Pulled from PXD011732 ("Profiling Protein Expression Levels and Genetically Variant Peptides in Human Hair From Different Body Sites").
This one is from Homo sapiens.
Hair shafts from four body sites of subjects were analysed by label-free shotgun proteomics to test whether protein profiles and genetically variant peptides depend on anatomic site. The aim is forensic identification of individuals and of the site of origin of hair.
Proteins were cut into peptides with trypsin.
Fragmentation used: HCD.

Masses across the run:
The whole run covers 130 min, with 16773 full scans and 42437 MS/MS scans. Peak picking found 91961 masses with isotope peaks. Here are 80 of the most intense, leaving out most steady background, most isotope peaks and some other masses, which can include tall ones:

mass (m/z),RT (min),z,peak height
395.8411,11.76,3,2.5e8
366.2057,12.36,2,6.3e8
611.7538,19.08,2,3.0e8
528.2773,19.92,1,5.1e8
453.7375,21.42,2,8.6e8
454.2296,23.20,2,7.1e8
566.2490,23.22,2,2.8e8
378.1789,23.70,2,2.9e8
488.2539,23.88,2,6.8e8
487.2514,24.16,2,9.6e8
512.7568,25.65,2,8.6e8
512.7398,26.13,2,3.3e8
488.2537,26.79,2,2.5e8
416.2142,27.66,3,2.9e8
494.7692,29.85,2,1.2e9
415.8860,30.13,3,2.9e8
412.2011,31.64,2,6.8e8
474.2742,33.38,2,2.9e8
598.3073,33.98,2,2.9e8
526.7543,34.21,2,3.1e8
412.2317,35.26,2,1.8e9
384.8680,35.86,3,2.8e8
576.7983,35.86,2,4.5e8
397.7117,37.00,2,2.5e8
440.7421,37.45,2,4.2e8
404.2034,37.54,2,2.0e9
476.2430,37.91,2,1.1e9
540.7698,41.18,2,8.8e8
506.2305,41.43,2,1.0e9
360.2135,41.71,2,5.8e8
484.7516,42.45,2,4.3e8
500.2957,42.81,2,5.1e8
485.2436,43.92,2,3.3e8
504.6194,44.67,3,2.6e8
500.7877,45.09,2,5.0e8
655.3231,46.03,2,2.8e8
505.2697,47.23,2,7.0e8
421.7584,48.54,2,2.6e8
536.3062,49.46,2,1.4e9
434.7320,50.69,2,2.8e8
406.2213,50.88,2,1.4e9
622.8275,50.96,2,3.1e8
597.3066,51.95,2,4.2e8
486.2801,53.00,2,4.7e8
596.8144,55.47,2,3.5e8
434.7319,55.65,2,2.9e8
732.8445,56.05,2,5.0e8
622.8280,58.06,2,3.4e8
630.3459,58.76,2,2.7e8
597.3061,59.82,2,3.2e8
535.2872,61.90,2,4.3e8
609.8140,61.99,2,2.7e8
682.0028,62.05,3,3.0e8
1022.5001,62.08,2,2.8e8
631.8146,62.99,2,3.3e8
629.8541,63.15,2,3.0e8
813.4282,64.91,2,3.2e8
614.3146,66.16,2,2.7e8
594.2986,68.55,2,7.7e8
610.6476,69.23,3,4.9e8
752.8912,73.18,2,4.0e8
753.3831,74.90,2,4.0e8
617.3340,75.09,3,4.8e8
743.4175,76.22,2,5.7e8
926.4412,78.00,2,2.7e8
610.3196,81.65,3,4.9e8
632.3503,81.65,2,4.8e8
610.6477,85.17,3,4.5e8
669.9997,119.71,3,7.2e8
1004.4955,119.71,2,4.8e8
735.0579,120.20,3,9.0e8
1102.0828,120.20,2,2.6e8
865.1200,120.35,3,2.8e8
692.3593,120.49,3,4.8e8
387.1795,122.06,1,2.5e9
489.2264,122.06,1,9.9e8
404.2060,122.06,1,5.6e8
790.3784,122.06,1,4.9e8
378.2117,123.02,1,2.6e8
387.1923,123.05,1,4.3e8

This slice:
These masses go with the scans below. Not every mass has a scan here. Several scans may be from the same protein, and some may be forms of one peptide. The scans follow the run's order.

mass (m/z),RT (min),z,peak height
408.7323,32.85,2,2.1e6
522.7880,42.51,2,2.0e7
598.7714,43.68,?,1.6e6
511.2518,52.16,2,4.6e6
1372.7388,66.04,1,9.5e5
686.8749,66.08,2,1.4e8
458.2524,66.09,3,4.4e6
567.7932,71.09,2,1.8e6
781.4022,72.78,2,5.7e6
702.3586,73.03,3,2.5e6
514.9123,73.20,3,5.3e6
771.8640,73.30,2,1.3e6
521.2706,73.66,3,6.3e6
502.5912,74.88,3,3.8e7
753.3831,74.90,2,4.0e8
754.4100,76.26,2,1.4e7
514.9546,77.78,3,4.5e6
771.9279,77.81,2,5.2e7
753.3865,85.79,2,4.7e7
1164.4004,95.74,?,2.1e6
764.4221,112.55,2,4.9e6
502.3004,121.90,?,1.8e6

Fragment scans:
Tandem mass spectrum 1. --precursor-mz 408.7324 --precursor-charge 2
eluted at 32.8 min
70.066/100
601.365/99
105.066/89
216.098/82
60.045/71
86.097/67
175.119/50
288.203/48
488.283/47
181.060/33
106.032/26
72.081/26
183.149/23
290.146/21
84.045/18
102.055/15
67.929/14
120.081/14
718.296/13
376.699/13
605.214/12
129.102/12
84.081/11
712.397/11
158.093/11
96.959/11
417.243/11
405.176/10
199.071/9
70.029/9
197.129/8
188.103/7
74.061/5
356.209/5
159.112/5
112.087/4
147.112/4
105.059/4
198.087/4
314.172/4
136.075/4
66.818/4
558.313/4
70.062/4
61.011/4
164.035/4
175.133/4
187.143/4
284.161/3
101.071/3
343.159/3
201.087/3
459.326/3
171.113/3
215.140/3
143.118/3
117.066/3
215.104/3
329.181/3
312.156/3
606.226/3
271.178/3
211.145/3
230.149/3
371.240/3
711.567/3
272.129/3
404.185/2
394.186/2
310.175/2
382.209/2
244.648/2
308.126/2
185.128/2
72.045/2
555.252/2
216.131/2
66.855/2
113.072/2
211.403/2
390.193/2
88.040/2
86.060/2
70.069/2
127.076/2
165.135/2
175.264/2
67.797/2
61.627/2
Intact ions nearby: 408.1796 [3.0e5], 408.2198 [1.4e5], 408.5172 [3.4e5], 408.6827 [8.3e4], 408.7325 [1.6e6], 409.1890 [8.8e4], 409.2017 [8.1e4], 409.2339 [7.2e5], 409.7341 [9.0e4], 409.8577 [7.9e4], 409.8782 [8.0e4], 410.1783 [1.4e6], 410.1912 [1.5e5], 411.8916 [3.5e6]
Ranking:
- SQLAEIR - confident, 98%
Interpreted peaks: y5 (601.365) | b2 (216.098) | a1 (60.045) | Imm-L/I (86.097) | y1 (175.119) | y2 (288.203) | y4 (488.283) | Imm-E-H2O (84.045) | Imm-E (102.055) | y6-NH3 (712.397) | y1-NH3 (158.093) | y3 (417.243) | b2-NH3 (199.071) | a2 (188.103) | y6-H2O²⁺ (356.209) | Imm-R-NH3 (112.087) | b2-H2O (198.087) | int. LAE (314.172) | Imm-Q (101.071) | int. AE (201.087) | b3 (329.181) | b3-NH3 (312.156) | y2-NH3 (271.178) | b4-H2O (382.209) | y4²⁺ (244.648) | int. LA (185.128)

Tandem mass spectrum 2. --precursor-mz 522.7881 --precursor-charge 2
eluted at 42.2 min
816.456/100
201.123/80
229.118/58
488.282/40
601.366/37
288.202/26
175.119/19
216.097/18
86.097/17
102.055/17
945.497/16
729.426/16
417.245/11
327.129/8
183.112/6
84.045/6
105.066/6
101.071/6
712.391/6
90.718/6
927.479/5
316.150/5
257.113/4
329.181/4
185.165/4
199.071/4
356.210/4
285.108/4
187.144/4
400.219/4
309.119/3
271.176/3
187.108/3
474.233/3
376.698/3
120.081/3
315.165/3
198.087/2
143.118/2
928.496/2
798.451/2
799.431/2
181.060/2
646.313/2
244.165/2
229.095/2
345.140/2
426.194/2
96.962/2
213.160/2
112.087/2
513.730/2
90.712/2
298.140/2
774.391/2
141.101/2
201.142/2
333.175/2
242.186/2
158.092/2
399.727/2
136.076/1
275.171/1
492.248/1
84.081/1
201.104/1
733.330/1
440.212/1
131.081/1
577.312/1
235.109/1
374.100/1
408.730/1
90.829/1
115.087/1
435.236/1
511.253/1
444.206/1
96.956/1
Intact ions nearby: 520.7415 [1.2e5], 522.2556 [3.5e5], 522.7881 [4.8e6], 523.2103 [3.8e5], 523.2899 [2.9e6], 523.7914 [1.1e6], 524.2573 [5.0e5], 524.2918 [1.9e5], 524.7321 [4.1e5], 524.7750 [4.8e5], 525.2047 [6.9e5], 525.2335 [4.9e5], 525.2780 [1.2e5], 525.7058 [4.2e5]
Against scan 1, the neutral mass is about 228.11 Da heavier. The peaks in common include scan 1's y1, y2, y3, y4 and y5. Moved by the same mass: that scan's b2 to 444.206 (b4 here).
Ranking:
- VESQLAEIR - confident, 99%
Interpreted peaks: y7 (816.456) | a2 (201.123) | b2 (229.118) | y4 (488.282) | y5 (601.366) | y2 (288.202) | y1 (175.119) | int. SQ (216.097) | Imm-L/I (86.097) | Imm-E (102.055) | y8 (945.497) | y6 (729.426) | y3 (417.245) | int. ESQ-H2O (327.129) | Imm-E-H2O (84.045) | Imm-Q (101.071) | y6-NH3 (712.391) | b3 (316.150) | int. SQL (329.181) | y6-H2O²⁺ (356.210) | y3-NH3 (400.219) | y2-NH3 (271.176) | int. SQ-H2O (198.087) | y7-H2O (798.451) | y7-NH3 (799.431) | int. ESQ (345.140) | b4-H2O (426.194) | Imm-R-NH3 (112.087) | b3-H2O (298.140) | y1-NH3 (158.092) | y7-H2O²⁺ (399.727) | y7²⁺ (408.730) | b4 (444.206)

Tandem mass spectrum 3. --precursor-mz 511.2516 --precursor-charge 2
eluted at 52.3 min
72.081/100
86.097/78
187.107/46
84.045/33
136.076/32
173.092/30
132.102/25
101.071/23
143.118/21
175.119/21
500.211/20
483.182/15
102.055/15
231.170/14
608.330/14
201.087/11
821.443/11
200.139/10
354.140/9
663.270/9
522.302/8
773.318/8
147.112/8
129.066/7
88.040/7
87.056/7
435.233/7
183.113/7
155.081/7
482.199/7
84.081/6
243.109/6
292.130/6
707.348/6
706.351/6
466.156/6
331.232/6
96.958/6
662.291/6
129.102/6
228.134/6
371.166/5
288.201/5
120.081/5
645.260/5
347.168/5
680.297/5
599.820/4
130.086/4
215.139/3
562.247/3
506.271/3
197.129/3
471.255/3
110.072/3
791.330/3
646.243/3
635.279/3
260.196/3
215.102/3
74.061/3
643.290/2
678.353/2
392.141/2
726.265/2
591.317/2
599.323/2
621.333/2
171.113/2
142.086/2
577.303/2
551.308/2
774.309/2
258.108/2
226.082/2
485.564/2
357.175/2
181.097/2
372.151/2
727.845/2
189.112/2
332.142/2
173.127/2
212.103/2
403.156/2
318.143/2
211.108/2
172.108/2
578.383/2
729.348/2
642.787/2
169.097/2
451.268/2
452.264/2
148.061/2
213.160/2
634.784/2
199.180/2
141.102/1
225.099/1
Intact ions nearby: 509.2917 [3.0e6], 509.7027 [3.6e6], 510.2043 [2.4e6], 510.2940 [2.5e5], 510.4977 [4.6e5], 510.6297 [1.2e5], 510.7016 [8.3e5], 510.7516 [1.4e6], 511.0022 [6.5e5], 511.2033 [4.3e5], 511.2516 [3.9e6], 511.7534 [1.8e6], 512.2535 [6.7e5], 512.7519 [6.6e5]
Ranking:
- QNQEYQVL - confident, 99%
Interpreted peaks: Imm-V (72.081) | Imm-L/I (86.097) | Imm-E-H2O (84.045) | Imm-Y (136.076) | y1 (132.102) | a1 (101.071) | b4 (500.211) | b4-NH3 (483.182) | Imm-E (102.055) | y2 (231.170) | int. QV-CO (200.139) | b3-NH3 (354.140) | b5 (663.270) | b6-H2O (773.318) | Imm-N (87.056) | b4-H2O (482.199) | b2 (243.109) | int. YQ (292.130) | int. QV (228.134) | b3 (371.166) | b5-H2O (645.260) | b6 (791.330) | b5-NH3 (646.243) | a5 (635.279) | b6-NH3 (774.309) | int. QE (258.108) | b2-NH3 (226.082) | int. NQE (372.151) | y2-H2O (213.160) | b2-H2O (225.099)

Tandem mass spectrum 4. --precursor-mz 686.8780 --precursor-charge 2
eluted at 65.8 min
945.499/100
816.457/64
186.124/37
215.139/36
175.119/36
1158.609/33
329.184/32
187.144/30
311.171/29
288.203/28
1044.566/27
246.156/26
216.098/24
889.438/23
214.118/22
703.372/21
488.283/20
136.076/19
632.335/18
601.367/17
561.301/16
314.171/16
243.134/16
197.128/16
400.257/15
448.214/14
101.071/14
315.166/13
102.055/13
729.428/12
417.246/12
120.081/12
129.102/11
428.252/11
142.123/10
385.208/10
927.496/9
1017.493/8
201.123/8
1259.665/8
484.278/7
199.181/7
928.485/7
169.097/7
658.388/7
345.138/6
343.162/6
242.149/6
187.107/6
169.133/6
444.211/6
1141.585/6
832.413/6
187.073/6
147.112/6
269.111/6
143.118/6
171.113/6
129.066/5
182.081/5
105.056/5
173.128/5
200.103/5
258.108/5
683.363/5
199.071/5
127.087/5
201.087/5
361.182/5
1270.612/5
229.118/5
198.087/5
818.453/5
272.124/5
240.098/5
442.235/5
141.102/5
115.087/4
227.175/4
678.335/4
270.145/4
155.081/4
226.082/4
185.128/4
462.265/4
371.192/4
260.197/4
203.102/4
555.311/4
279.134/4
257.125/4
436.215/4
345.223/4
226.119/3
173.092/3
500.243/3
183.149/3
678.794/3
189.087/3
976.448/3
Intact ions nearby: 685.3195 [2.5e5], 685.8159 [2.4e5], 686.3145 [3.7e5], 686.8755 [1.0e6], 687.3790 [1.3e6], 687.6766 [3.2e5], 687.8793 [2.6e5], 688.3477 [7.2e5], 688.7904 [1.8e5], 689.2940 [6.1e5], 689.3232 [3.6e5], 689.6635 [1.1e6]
Compared with scan 2, this peptide measures about 328.18 Da heavier. Recurring here: that scan's y1, y2, y3, y4, y5, y6, y7 and y8.
Ranking:
- ITNVESQLAEIR - confident, 99%
Interpreted peaks: y8 (945.499) | y7 (816.457) | int. NV-CO (186.124) | b2 (215.139) | y1 (175.119) | y10 (1158.609) | b3 (329.184) | a2 (187.144) | b3-H2O (311.171) | y2 (288.203) | y9 (1044.566) | int. TN (216.098) | int. NV (214.118) | y4 (488.283) | y5 (601.367) | int. LAE (314.171) | int. EI (243.134) | b2-H2O (197.128) | a4 (400.257) | Imm-Q (101.071) | int. TNV (315.166) | Imm-E (102.055) | y6 (729.428) | y3 (417.246) | b4 (428.252) | y8-H2O (927.496) | int. VE-CO (201.123) | y11 (1259.665) | int. ESQ (345.138) | int. NVE (343.162) | int. QL (242.149) | int. TNVE (444.211) | y10-NH3 (1141.585) | int. AE (201.087) | int. VE (229.118) | int. TN-H2O (198.087) | int. LA (185.128) | int. AE-CO (173.092)

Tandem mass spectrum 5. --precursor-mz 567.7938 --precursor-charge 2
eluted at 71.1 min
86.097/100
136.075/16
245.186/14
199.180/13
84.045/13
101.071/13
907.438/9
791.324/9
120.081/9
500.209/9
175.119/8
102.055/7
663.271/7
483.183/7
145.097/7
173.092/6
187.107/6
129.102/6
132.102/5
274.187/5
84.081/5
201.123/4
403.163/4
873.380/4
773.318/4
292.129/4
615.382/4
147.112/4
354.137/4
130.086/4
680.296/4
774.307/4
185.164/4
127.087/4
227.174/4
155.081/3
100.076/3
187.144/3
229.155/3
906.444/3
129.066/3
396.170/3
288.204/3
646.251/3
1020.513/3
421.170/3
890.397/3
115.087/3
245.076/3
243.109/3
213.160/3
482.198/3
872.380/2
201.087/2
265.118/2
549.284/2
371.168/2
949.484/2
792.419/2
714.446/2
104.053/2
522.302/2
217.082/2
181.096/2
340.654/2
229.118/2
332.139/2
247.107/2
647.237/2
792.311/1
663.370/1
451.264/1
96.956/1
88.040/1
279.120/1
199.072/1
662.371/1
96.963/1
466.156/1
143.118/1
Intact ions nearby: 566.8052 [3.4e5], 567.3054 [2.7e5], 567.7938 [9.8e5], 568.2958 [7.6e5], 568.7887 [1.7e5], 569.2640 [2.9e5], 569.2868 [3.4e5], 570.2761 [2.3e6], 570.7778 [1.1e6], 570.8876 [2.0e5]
Against scan 3, this peptide measures about 113.08 Da heavier. Recurring here: that scan's b2, b3, b4, b5, b6 and y1.
Ranking:
- QNQEYQVLL - confident, 99%
Interpreted peaks: Imm-L/I (86.097) | Imm-Y (136.075) | y2 (245.186) | Imm-E-H2O (84.045) | a1 (101.071) | b6 (791.324) | b4 (500.209) | Imm-E (102.055) | b5 (663.271) | b4-NH3 (483.183) | y1 (132.102) | int. QEY-H2O (403.163) | b7-NH3 (873.380) | b6-H2O (773.318) | int. YQ (292.129) | b3-NH3 (354.137) | b6-NH3 (774.307) | int. VL-CO (185.164) | y2-H2O (227.174) | b5-NH3 (646.251) | int. QEY (421.170) | b7 (890.397) | b2 (243.109) | int. VL (213.160) | b4-H2O (482.198) | b7-H2O (872.380) | b3 (371.168)

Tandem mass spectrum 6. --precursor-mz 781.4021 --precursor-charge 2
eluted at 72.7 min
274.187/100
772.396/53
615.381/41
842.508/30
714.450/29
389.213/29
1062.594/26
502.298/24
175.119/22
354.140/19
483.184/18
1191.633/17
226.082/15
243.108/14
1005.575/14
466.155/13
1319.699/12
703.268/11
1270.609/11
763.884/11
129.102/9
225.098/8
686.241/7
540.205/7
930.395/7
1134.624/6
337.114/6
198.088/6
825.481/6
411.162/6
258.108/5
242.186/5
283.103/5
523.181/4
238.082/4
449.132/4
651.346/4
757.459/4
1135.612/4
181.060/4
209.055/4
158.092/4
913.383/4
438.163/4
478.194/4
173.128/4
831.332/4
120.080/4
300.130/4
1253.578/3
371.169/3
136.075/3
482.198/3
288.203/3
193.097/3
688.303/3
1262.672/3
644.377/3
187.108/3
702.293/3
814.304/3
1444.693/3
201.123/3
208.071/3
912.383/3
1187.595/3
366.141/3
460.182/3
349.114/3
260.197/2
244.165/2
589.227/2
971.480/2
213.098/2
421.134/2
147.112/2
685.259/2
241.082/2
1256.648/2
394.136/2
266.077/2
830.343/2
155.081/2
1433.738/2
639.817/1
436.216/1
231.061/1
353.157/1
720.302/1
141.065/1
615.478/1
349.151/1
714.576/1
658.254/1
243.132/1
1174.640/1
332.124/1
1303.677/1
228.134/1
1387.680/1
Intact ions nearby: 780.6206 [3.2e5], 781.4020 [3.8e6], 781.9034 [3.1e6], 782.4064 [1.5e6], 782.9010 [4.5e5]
Ranking:
- QNQE[Carbamidomethyl]YQVLLDVR - tentative, 45%
Interpreted peaks: y2 (274.187) | precursor-H2O²⁺ (772.396) | y5 (615.381) | y7 (842.508) | y6 (714.450) | y3 (389.213) | y4 (502.298) | y1 (175.119) | b3-NH3 (354.140) | y9 (1191.633) | b2-NH3 (226.082) | b2 (243.108) | y8 (1005.575) | y10 (1319.699) | b5-NH3 (703.268) | b10-H2O (1270.609) | b2-H2O (225.098) | b4-NH3 (540.205) | b7-NH3 (930.395) | y7-NH3 (825.481) | y10-H2O²⁺ (651.346) | y1-NH3 (158.092) | int. QE[Carbamidomethyl]Y (478.194) | b6-NH3 (831.332) | b3 (371.169) | Imm-Y (136.075) | int. QE[Carbamidomethyl]Y-H2O (460.182) | b6-H2O (830.343) | y11 (1433.738) | b3-H2O (353.157) | int. QV (228.134) | b11 (1387.680)

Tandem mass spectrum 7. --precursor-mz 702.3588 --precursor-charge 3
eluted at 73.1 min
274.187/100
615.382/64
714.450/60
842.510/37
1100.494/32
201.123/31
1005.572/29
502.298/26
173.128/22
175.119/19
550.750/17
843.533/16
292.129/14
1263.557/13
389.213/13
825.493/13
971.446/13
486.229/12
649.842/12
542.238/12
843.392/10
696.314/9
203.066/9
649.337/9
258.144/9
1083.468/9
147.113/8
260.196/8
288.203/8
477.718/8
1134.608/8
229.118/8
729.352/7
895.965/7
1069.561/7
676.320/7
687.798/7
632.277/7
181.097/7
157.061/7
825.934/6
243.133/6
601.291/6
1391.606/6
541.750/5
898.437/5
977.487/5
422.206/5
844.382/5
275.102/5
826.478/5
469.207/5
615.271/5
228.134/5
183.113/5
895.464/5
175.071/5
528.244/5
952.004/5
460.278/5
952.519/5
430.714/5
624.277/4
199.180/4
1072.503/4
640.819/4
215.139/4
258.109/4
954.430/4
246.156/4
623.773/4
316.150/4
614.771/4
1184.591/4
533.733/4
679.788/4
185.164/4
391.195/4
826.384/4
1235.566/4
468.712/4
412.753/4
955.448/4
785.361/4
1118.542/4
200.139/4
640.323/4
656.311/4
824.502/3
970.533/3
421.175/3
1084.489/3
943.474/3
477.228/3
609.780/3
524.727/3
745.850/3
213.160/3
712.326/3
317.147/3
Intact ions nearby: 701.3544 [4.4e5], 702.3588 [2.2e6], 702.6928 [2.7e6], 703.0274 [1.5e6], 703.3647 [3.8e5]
Ranking:
- SDLERQNQEYQVLLDVR - confident, 99%
Interpreted peaks: y2 (274.187) | y5 (615.382) | y6 (714.450) | y7 (842.510) | b9 (1100.494) | int. DL-CO (201.123) | y8 (1005.572) | y4 (502.298) | y1 (175.119) | b9²⁺ (550.750) | int. YQ (292.129) | b10 (1263.557) | y3 (389.213) | b8 (971.446) | b8²⁺ (486.229) | b9-NH3²⁺ (542.238) | b7 (843.392) | b11²⁺ (696.314) | b2 (203.066) | b9-NH3 (1083.468) | b8-NH3²⁺ (477.718) | y9 (1134.608) | int. DL (229.118) | b6 (729.352) | y14²⁺ M+1 (895.965) | b11-NH3²⁺ (687.798) | b10²⁺ (632.277) | int. LE (243.133) | b5 (601.291) | b11 (1391.606) | b9-H2O²⁺ (541.750) | b7²⁺ (422.206) | int. QV (228.134) | y14²⁺ (895.464) | a2 (175.071) | y15²⁺ (952.004) | b10-NH3²⁺ M+1 (624.277) | a9 (1072.503) | int. LE-CO (215.139) | int. QE (258.109) | b8-NH3 (954.430) | b10-NH3²⁺ (623.773) | b3 (316.150) | int. VL-CO (185.164) | int. YQV (391.195) | a10 (1235.566) | y7-H2O²⁺ (412.753) | int. QV-CO (200.139) | y7-H2O (824.502) | int. QEY (421.175) | b8-H2O²⁺ (477.228) | b12²⁺ (745.850) | int. VL (213.160) | b6-NH3 (712.326)

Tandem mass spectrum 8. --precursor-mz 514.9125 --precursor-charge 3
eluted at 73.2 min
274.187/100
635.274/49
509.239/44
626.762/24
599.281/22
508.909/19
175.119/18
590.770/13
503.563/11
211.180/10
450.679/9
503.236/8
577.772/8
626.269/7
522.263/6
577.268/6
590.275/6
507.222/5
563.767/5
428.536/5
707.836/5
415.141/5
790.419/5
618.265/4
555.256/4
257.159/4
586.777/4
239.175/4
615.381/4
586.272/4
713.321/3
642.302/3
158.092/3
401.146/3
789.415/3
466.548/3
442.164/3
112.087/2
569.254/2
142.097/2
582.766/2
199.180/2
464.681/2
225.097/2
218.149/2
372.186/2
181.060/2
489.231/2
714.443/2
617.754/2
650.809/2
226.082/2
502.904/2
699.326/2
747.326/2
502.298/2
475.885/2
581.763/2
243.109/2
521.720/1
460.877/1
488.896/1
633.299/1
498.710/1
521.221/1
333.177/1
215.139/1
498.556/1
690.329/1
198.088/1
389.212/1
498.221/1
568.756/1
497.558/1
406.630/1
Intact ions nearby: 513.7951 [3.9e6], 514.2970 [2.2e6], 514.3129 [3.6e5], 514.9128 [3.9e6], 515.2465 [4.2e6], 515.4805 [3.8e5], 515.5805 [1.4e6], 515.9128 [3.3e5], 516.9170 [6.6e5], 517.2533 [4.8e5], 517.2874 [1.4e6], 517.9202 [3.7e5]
Relative to scan 7, the neutral mass is about 562.34 Da lighter. Recurring here: scan 7's y1, y2, y3, y4, y5 and y6.
Ranking:
- QNQEYQVLLDVR + a calcium ion in place of two protons (+37.947 Da) (site open) - fairly confident, 90%
Interpreted peaks: y2 (274.187) | precursor-NH3³⁺ (509.239) | precursor-H2O³⁺ (508.909) | y1 (175.119) | y9-H2O²⁺ (577.772) | y11²⁺ (707.836) | y2-NH3 (257.159) | y9²⁺ (586.777) | y5 (615.381) | y10-NH3²⁺ (642.302) | y1-NH3 (158.092) | Imm-R-NH3 (112.087) | b2-H2O (225.097) | y3-NH3 (372.186) | y6 (714.443) | y10²⁺ (650.809) | b2-NH3 (226.082) | y11-NH3²⁺ (699.326) | y4 (502.298) | b2 (243.109) | y3 (389.212)

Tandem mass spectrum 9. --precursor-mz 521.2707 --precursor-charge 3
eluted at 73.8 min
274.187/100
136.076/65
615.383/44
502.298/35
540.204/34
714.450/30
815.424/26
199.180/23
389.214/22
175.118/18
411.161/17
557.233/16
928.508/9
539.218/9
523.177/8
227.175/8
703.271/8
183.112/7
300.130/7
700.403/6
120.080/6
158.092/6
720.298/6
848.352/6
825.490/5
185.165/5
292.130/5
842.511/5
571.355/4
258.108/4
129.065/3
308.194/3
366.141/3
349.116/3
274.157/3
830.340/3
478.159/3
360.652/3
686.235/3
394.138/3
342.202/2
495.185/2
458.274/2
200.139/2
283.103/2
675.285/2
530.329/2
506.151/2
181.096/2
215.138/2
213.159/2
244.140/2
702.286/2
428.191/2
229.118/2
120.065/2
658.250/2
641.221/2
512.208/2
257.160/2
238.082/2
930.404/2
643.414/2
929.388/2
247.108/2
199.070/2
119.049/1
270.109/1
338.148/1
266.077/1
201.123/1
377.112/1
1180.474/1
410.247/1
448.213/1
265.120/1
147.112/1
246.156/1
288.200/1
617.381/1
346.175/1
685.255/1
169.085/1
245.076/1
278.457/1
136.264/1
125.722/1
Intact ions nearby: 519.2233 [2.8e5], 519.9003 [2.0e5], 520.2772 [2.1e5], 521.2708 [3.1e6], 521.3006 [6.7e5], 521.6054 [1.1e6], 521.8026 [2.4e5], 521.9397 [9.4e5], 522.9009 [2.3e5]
Compared with scan 8, the neutral mass is about 19.07 Da heavier. Shared peaks include that scan's y1, y2, y3, y4, y5 and y6.
Ranking:
- [Carbamidomethyl]-QNQEYQVLLDVR - leaning, 65%
Interpreted peaks: y2 (274.187) | Imm-Y (136.076) | y5 (615.383) | y4 (502.298) | b4-NH3 (540.204) | y6 (714.450) | int. LL-CO (199.180) | y3 (389.214) | y1 (175.118) | b3-NH3 (411.161) | b4 (557.233) | b4-H2O (539.218) | int. LL (227.175) | b5-NH3 (703.271) | b2 (300.130) | a1 (158.092) | b5 (720.298) | b6 (848.352) | int. VL-CO (185.165) | int. YQ (292.130) | y7 (842.511) | int. QE (258.108) | y5²⁺ (308.194) | b6-H2O (830.340) | int. LLD (342.202) | b2-NH3 (283.103) | int. VL (213.159) | b5-H2O (702.286) | b3 (428.191) | int. LD (229.118) | y2-NH3 (257.160) | int. LD-CO (201.123)

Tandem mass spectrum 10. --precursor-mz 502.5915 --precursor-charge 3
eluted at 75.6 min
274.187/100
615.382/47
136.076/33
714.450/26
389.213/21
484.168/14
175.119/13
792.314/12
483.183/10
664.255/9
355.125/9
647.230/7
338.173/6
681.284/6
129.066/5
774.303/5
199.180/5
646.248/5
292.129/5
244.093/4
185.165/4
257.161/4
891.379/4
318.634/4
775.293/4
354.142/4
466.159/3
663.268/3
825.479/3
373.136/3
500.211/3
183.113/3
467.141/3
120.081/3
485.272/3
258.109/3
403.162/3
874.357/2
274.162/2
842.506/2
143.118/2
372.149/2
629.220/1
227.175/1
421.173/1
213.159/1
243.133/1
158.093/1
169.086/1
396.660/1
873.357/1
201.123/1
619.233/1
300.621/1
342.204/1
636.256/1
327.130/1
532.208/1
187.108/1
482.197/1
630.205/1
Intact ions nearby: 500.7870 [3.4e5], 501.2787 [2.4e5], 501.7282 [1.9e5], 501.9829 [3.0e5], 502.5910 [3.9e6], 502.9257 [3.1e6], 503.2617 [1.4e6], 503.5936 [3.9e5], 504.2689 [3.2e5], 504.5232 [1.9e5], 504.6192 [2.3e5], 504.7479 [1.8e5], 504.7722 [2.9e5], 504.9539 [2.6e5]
Relative to scan 8, this peptide measures about 36.96 Da lighter. The peaks in common include scan 8's y1, y2, y3, y5 and y6.
Ranking:
- QN[Deamidated]QEYQVLLDVR - fairly confident, 95%
Interpreted peaks: y2 (274.187) | y5 (615.382) | Imm-Y (136.076) | y6 (714.450) | y3 (389.213) | b4-NH3 (484.168) | y1 (175.119) | b6 (792.314) | b4-H2O (483.183) | b5 (664.255) | b3-NH3 (355.125) | b5-NH3 (647.230) | b6-H2O (774.303) | int. LL-CO (199.180) | b5-H2O (646.248) | int. YQ (292.129) | b2 (244.093) | int. VL-CO (185.165) | y2-NH3 (257.161) | b7 (891.379) | b6-NH3 (775.293) | b3-H2O (354.142) | y7-NH3 (825.479) | int. N[Deamidated]QE (373.136) | y4-NH3 (485.272) | int. QE (258.109) | int. QEY-H2O (403.162) | b7-NH3 (874.357) | y7 (842.506) | b3 (372.149) | int. LL (227.175) | int. QEY (421.173) | int. VL (213.159) | y1-NH3 (158.093) | int. LLD (342.204) | a5 (636.256)

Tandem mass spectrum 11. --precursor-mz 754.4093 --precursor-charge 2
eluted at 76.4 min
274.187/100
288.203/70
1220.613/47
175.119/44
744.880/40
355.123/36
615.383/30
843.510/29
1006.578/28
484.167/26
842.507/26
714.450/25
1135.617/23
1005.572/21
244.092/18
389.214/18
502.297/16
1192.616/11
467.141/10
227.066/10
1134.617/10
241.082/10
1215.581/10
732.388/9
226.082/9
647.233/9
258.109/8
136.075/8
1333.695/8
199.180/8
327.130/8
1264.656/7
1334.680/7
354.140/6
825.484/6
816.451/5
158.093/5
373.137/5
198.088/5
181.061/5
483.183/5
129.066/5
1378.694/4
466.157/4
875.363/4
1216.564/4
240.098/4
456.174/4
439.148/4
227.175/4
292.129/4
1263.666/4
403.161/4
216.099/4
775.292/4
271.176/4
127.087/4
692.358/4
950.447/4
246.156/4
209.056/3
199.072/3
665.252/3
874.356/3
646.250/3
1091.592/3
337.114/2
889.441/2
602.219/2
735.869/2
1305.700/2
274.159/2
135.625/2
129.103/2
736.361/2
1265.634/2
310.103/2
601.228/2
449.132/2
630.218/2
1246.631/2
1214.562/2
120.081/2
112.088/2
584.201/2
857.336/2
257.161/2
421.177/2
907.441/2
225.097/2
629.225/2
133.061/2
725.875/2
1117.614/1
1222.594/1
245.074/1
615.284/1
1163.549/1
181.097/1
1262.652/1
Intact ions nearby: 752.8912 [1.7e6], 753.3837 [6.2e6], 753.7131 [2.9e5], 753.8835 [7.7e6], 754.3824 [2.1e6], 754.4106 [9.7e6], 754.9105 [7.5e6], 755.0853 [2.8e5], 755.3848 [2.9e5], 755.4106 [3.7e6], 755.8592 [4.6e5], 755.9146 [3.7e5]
Ranking:
- LITNVESQLAEIR, carrying a sodium ion in place of a proton (+21.982 Da) at an undetermined site - tentative, 45%
Interpreted peaks: y2 (288.203) | b11 (1220.613) | y1 (175.119) | a11 (1192.616) | b12 (1333.695) | a2 (199.180) | y7 (816.451) | y1-NH3 (158.093) | b2 (227.175) | y2-NH3 (271.176) | b6 (692.358) | y8-NH3 (950.447) | b8-H2O (889.441) | a12 (1305.700) | Imm-R-NH3 (112.088) | b8 (907.441)

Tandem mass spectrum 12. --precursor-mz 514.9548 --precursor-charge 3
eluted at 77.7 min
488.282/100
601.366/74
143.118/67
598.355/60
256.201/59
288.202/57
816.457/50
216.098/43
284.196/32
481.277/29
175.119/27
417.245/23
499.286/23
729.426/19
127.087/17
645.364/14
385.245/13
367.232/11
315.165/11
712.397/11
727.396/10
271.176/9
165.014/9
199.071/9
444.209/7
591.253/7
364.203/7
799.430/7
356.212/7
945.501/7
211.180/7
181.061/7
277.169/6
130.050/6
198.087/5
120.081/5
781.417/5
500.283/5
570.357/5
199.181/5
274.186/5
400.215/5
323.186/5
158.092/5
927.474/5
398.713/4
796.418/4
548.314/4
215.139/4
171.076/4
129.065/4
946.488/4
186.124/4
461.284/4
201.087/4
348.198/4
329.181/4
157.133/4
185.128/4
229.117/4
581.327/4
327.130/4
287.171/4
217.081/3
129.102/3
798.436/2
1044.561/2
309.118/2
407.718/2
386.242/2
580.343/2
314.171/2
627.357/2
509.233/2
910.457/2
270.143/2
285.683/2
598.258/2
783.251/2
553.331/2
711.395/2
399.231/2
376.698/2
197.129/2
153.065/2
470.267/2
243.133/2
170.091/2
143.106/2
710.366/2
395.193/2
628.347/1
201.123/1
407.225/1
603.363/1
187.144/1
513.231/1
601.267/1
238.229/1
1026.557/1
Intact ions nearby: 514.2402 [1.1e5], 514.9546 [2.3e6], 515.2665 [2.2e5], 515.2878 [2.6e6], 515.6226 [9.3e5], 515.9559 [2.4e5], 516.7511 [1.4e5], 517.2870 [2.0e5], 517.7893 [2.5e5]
Relative to scan 4, the neutral mass is about 170.10 Da heavier. Shared peaks include scan 4's y2, y3, y4, y5, y6, y7, y8 and y9. Moved by the same mass: that scan's b2 to 385.245 (b3 here), b3 to 499.286 (b4 here), b4 to 598.355 (b5 here).
Ranking:
- [Carbamidomethyl]-LITNVESQLAEIR - leaning, 70%
Interpreted peaks: y4 (488.282) | y5 (601.366) | a1 (143.118) | b5 (598.355) | a2 (256.201) | y2 (288.202) | y7 (816.457) | int. TN (216.098) | b2 (284.196) | b4-H2O (481.277) | y1 (175.119) | y3 (417.245) | b4 (499.286) | y6 (729.426) | b3 (385.245) | b3-H2O (367.232) | int. TNV (315.165) | y6-NH3 (712.397) | b6 (727.396) | y2-NH3 (271.176) | int. ES-H2O (199.071) | int. TNVE (444.209) | y7-NH3 (799.430) | y6-H2O²⁺ (356.212) | y8 (945.501) | int. TN-H2O (198.087) | a5 (570.357) | y3-NH3 (400.215) | y1-NH3 (158.092) | b7-H2O (796.418) | int. IT (215.139) | int. AE (201.087) | int. ITN (329.181) | int. LA-CO (157.133) | int. LA (185.128) | int. VE (229.117) | b5-NH3 (581.327) | int. ES (217.081) | y9 (1044.561) | b5-H2O (580.343) | int. LAE (314.171) | y3-H2O (399.231) | int. IT-H2O (197.129) | y4-H2O (470.267) | int. EI (243.133) | b6-NH3 (710.366) | int. VE-CO (201.123) | int. IT-CO (187.144) | y9-H2O (1026.557)

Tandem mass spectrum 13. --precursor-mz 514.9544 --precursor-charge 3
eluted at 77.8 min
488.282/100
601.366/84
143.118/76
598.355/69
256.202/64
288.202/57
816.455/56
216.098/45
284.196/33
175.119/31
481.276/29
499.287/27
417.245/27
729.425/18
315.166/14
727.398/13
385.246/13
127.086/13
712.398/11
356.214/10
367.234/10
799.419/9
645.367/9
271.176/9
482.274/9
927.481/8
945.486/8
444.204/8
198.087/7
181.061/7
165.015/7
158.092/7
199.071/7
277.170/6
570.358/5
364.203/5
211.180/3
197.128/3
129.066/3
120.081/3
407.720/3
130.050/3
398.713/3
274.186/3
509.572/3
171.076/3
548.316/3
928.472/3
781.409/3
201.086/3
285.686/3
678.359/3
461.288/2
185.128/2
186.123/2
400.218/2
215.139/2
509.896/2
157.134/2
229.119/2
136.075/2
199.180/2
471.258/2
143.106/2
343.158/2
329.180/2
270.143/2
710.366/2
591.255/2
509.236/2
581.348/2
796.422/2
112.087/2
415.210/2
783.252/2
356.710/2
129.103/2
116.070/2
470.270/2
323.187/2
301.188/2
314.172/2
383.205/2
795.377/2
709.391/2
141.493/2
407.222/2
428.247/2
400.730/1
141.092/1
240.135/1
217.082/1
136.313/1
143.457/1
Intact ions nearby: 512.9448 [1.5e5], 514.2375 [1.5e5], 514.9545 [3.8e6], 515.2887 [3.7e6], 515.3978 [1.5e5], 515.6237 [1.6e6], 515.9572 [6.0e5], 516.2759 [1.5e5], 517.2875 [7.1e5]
Against scan 4, this peptide measures about 170.10 Da heavier. Shared peaks include that scan's y1, y2, y3, y4, y5, y6 and y7. Shifted by that mass: scan 4's b2 to 385.246 (b3 here), b3 to 499.287 (b4 here), b4 to 598.355 (b5 here).
Ranking:
- [Carbamidomethyl]-LITNVESQLAEIR - leaning, 75%
Interpreted peaks: y4 (488.282) | y5 (601.366) | a1 (143.118) | b5 (598.355) | a2 (256.202) | y2 (288.202) | y7 (816.455) | int. TN (216.098) | b2 (284.196) | y1 (175.119) | b4-H2O (481.276) | b4 (499.287) | y3 (417.245) | y6 (729.425) | int. TNV (315.166) | b6 (727.398) | b3 (385.246) | y6-NH3 (712.398) | y6-H2O²⁺ (356.214) | b3-H2O (367.234) | y2-NH3 (271.176) | y8-H2O (927.481) | int. TN-H2O (198.087) | y1-NH3 (158.092) | int. ES-H2O (199.071) | a5 (570.358) | int. IT-H2O (197.128) | y8-NH3 (928.472) | int. AE (201.086) | y12-NH3²⁺ (678.359) | int. LA (185.128) | y3-NH3 (400.218) | int. IT (215.139) | int. LA-CO (157.134) | int. VE (229.119) | y4-NH3 (471.258) | int. NVE (343.158) | int. ITN (329.180) | b6-NH3 (710.366) | b7-H2O (796.422) | Imm-R-NH3 (112.087) | y4-H2O (470.270) | y5²⁺ (301.188) | int. LAE (314.172) | b6-H2O (709.391) | int. ITNV (428.247) | int. ES (217.082)

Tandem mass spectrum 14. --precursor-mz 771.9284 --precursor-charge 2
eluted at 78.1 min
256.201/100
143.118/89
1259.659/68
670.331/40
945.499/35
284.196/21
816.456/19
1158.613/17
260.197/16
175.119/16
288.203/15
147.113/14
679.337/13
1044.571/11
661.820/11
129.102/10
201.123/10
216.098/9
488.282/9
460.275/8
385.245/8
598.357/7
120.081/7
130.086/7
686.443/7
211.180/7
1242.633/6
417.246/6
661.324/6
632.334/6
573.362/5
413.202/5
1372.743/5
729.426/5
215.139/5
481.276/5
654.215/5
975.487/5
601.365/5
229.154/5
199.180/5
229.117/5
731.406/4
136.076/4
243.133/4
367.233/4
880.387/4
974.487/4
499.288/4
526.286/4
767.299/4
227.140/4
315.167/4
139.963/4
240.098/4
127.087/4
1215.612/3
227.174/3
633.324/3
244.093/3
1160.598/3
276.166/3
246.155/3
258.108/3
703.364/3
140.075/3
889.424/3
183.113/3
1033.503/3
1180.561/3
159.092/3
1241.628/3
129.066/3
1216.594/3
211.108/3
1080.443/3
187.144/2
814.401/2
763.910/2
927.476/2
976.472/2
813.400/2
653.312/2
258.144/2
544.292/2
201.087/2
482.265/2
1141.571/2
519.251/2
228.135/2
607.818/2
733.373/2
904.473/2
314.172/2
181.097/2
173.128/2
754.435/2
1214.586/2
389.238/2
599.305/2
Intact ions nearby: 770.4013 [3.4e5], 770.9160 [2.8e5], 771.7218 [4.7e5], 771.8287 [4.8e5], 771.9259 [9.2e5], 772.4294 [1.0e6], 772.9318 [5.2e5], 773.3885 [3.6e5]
Relative to scan 4, the neutral mass is about 170.10 Da heavier. The peaks in common include scan 4's y4, y5, y6, y7, y8, y9, y10 and y11. Shifted by that mass: scan 4's b2 to 385.245 (b3 here), b3 to 499.288 (b4 here), b4 to 598.357 (b5 here).
Ranking:
- [Carbamidomethyl]-LITNVESQLAEIR - leaning, 75%
Interpreted peaks: a2 (256.201) | a1 (143.118) | y11 (1259.659) | y8 (945.499) | b2 (284.196) | y7 (816.456) | y10 (1158.613) | y1 (175.119) | y2 (288.203) | y9 (1044.571) | int. VE-CO (201.123) | int. TN (216.098) | y4 (488.282) | b3 (385.245) | b5 (598.357) | y11-NH3 (1242.633) | y3 (417.246) | y12 (1372.743) | y6 (729.426) | int. IT (215.139) | b4-H2O (481.276) | y5 (601.365) | int. VE (229.117) | int. EI (243.133) | b3-H2O (367.233) | b4 (499.288) | int. TNV (315.167) | int. VE-H2O (211.108) | int. IT-CO (187.144) | int. AE (201.087) | b4-NH3 (482.265) | int. LAE (314.172)

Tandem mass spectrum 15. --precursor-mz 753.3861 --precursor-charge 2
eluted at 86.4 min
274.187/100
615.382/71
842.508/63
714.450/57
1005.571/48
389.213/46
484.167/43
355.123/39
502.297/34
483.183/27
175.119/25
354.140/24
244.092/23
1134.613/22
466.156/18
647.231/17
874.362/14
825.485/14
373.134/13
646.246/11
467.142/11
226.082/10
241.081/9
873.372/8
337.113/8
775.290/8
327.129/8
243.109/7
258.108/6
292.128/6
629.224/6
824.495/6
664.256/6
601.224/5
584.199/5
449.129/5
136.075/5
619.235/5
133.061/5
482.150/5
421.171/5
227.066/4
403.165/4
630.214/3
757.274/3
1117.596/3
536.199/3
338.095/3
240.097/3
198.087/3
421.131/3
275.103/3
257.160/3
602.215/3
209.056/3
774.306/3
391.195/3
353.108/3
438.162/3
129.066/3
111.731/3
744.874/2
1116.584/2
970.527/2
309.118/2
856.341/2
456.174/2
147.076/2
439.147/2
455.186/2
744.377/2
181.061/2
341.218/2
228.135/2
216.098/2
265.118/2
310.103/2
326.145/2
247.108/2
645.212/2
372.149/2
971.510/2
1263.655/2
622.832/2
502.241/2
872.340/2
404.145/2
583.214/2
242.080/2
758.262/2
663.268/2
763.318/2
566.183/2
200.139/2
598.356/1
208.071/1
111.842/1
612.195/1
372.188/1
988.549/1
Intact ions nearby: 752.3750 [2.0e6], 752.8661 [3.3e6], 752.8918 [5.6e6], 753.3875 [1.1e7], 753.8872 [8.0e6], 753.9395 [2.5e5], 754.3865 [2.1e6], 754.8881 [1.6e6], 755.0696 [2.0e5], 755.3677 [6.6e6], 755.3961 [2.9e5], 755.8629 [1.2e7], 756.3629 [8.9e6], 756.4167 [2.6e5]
Same neutral mass as scan 10, at another charge, but 11 min later. Shared peaks include scan 10's b3, b5, y1, y2, y3, y5, y6 and y7.
Ranking:
- QN[Deamidated]QEYQVLLDVR - fairly confident, 95%
- QNQ[Deamidated]EYQVLLDVR - doubtful, 5%
Too few site-determining ions to place the modification firmly.
Interpreted peaks under the best match: y2 (274.187) | y5 (615.382) | y7 (842.508) | y6 (714.450) | y8 (1005.571) | y3 (389.213) | b4-NH3 (484.167) | b3-NH3 (355.123) | y4 (502.297) | b4-H2O (483.183) | y1 (175.119) | b3-H2O (354.140) | b2 (244.092) | y9 (1134.613) | b5-NH3 (647.231) | b7-NH3 (874.362) | y7-NH3 (825.485) | int. N[Deamidated]QE (373.134) | b5-H2O (646.246) | b2-H2O (226.082) | b7-H2O (873.372) | b6-NH3 (775.290) | int. QE (258.108) | int. YQ (292.128) | y7-H2O (824.495) | b5 (664.256) | Imm-Y (136.075) | int. QEY (421.171) | b2-NH3 (227.066) | y9-NH3 (1117.596) | int. N[Deamidated]QEY (536.199) | int. QE-H2O (240.097) | y2-NH3 (257.160) | b6-H2O (774.306) | int. YQV (391.195) | precursor-NH3²⁺ (744.874) | precursor-H2O²⁺ (744.377) | int. QVL (341.218) | int. QV (228.135) | a2 (216.098) | b3 (372.149) | y10-H2O²⁺ (622.832) | int. QV-CO (200.139) | y5-NH3 (598.356) | y3-NH3 (372.188) | y8-NH3 (988.549)

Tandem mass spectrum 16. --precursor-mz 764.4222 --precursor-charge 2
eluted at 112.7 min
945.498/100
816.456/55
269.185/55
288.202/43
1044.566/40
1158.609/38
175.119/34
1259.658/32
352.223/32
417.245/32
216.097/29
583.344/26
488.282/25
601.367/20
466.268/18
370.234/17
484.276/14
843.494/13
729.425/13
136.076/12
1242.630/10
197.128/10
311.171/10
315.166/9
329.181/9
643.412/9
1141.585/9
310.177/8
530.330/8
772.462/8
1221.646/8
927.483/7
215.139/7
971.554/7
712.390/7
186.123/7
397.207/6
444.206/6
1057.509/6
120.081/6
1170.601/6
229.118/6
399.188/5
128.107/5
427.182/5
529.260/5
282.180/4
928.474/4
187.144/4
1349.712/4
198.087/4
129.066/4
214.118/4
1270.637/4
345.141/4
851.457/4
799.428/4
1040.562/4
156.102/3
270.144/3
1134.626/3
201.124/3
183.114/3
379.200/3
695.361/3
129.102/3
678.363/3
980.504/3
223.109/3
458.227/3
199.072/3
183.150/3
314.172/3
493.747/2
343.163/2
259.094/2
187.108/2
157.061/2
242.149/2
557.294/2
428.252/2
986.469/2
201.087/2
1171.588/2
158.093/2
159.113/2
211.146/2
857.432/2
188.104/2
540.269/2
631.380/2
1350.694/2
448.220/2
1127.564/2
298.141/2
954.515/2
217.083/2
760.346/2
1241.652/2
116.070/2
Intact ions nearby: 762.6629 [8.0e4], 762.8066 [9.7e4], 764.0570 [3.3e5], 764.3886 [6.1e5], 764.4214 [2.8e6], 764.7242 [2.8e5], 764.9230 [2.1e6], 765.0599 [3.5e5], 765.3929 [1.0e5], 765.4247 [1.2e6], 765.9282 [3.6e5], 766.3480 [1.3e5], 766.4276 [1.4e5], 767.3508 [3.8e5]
Relative to scan 4, this peptide measures about 155.09 Da heavier. Shared peaks include scan 4's y4, y5, y6, y7, y8, y9, y10 and y11. Shifted by that mass: that scan's b2 to 370.234 (b3 here), b3 to 484.276 (b4 here), b4 to 583.344 (b5 here).
Ranking:
- [Acetyl]-LITNVESQLAEIR - fairly confident, 85%
Interpreted peaks: y8 (945.498) | y7 (816.456) | b2 (269.185) | y2 (288.202) | y9 (1044.566) | y10 (1158.609) | y1 (175.119) | y11 (1259.658) | b3-H2O (352.223) | y3 (417.245) | int. TN (216.097) | b5 (583.344) | y4 (488.282) | y5 (601.367) | b4-H2O (466.268) | b3 (370.234) | b4 (484.276) | y6 (729.425) | y11-NH3 (1242.630) | int. IT-H2O (197.128) | int. ITN-H2O (311.171) | int. TNV (315.166) | int. ITN (329.181) | y10-NH3 (1141.585) | b8 (927.483) | int. IT (215.139) | b6 (712.390) | int. NV-CO (186.123) | int. TNVE (444.206) | int. VE (229.118) | a1 (128.107) | y8-NH3 (928.474) | int. IT-CO (187.144) | int. TN-H2O (198.087) | int. NV (214.118) | int. ESQ (345.141) | b9 (1040.562) | b1 (156.102) | int. VE-CO (201.124) | b6-NH3 (695.361) | y12-NH3²⁺ (678.363) | int. ESQL (458.227) | int. ES-H2O (199.072) | int. LAE (314.172) | int. NVE (343.163) | int. QL (242.149) | int. ITNV (428.252) | int. AE (201.087) | y1-NH3 (158.093) | int. TN-CO (188.104) | int. ES (217.083) | y11-H2O (1241.652)

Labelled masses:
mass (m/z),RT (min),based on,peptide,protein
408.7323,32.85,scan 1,SQLAEIR,KRT33B (or a close relative)
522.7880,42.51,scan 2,VESQLAEIR,KRT33B (or a close relative)
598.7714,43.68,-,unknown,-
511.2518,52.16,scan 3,QNQEYQVL,KRT33B (or a close relative)
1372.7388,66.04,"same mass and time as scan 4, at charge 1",ITNVESQLAEIR,KRT33B (or a close relative)
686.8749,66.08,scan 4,ITNVESQLAEIR,KRT33B (or a close relative)
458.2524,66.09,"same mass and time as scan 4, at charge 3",ITNVESQLAEIR,KRT33B (or a close relative)
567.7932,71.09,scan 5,QNQEYQVLL,KRT33B (or a close relative)
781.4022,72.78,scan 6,QNQE[Carbamidomethyl]YQVLLDVR (only a guess),"KRT33B (or a close relative), if the peptide is right"
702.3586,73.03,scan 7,SDLERQNQEYQVLLDVR,KRT33B (or a close relative)
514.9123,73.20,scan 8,"QNQEYQVLLDVR plus a calcium ion in place of two protons (+37.947 Da), site not determined",KRT33B (or a close relative)
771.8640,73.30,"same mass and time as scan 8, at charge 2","QNQEYQVLLDVR, carrying a calcium ion in place of two protons (+37.947 Da) at an undetermined site",KRT33B (or a close relative)
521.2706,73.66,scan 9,[Carbamidomethyl]-QNQEYQVLLDVR (uncertain),"KRT33B (or a close relative), if the peptide is right"
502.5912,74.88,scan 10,QN[Deamidated]QEYQVLLDVR,KRT33B (or a close relative)
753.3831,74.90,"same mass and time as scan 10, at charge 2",QN[Deamidated]QEYQVLLDVR,KRT33B (or a close relative)
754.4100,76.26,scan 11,"LITNVESQLAEIR plus a sodium ion in place of a proton (+21.982 Da), site not determined (only a guess)","KRT33B (or a close relative), if the peptide is right"
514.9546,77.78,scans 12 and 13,[Carbamidomethyl]-LITNVESQLAEIR (uncertain),"KRT33B (or a close relative), if the peptide is right"
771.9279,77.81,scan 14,[Carbamidomethyl]-LITNVESQLAEIR (uncertain),"KRT33B (or a close relative), if the peptide is right"
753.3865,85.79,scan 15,QN[Deamidated]QEYQVLLDVR (site uncertain),KRT33B (or a close relative)
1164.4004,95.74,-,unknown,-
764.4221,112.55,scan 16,[Acetyl]-LITNVESQLAEIR,KRT33B (or a close relative)
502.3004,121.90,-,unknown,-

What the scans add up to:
- Scans 1, 2, 3, 4, 5, 7, 8, 10, 15 and 16: 8 peptides of Keratin, type I cuticular Ha3-II (KRT33B, Q14525). These scans cover residues 317-346 of its 404 residues. Each could also come from a close relative. Scans 6, 9, 11, 12, 13 and 14 may belong here too.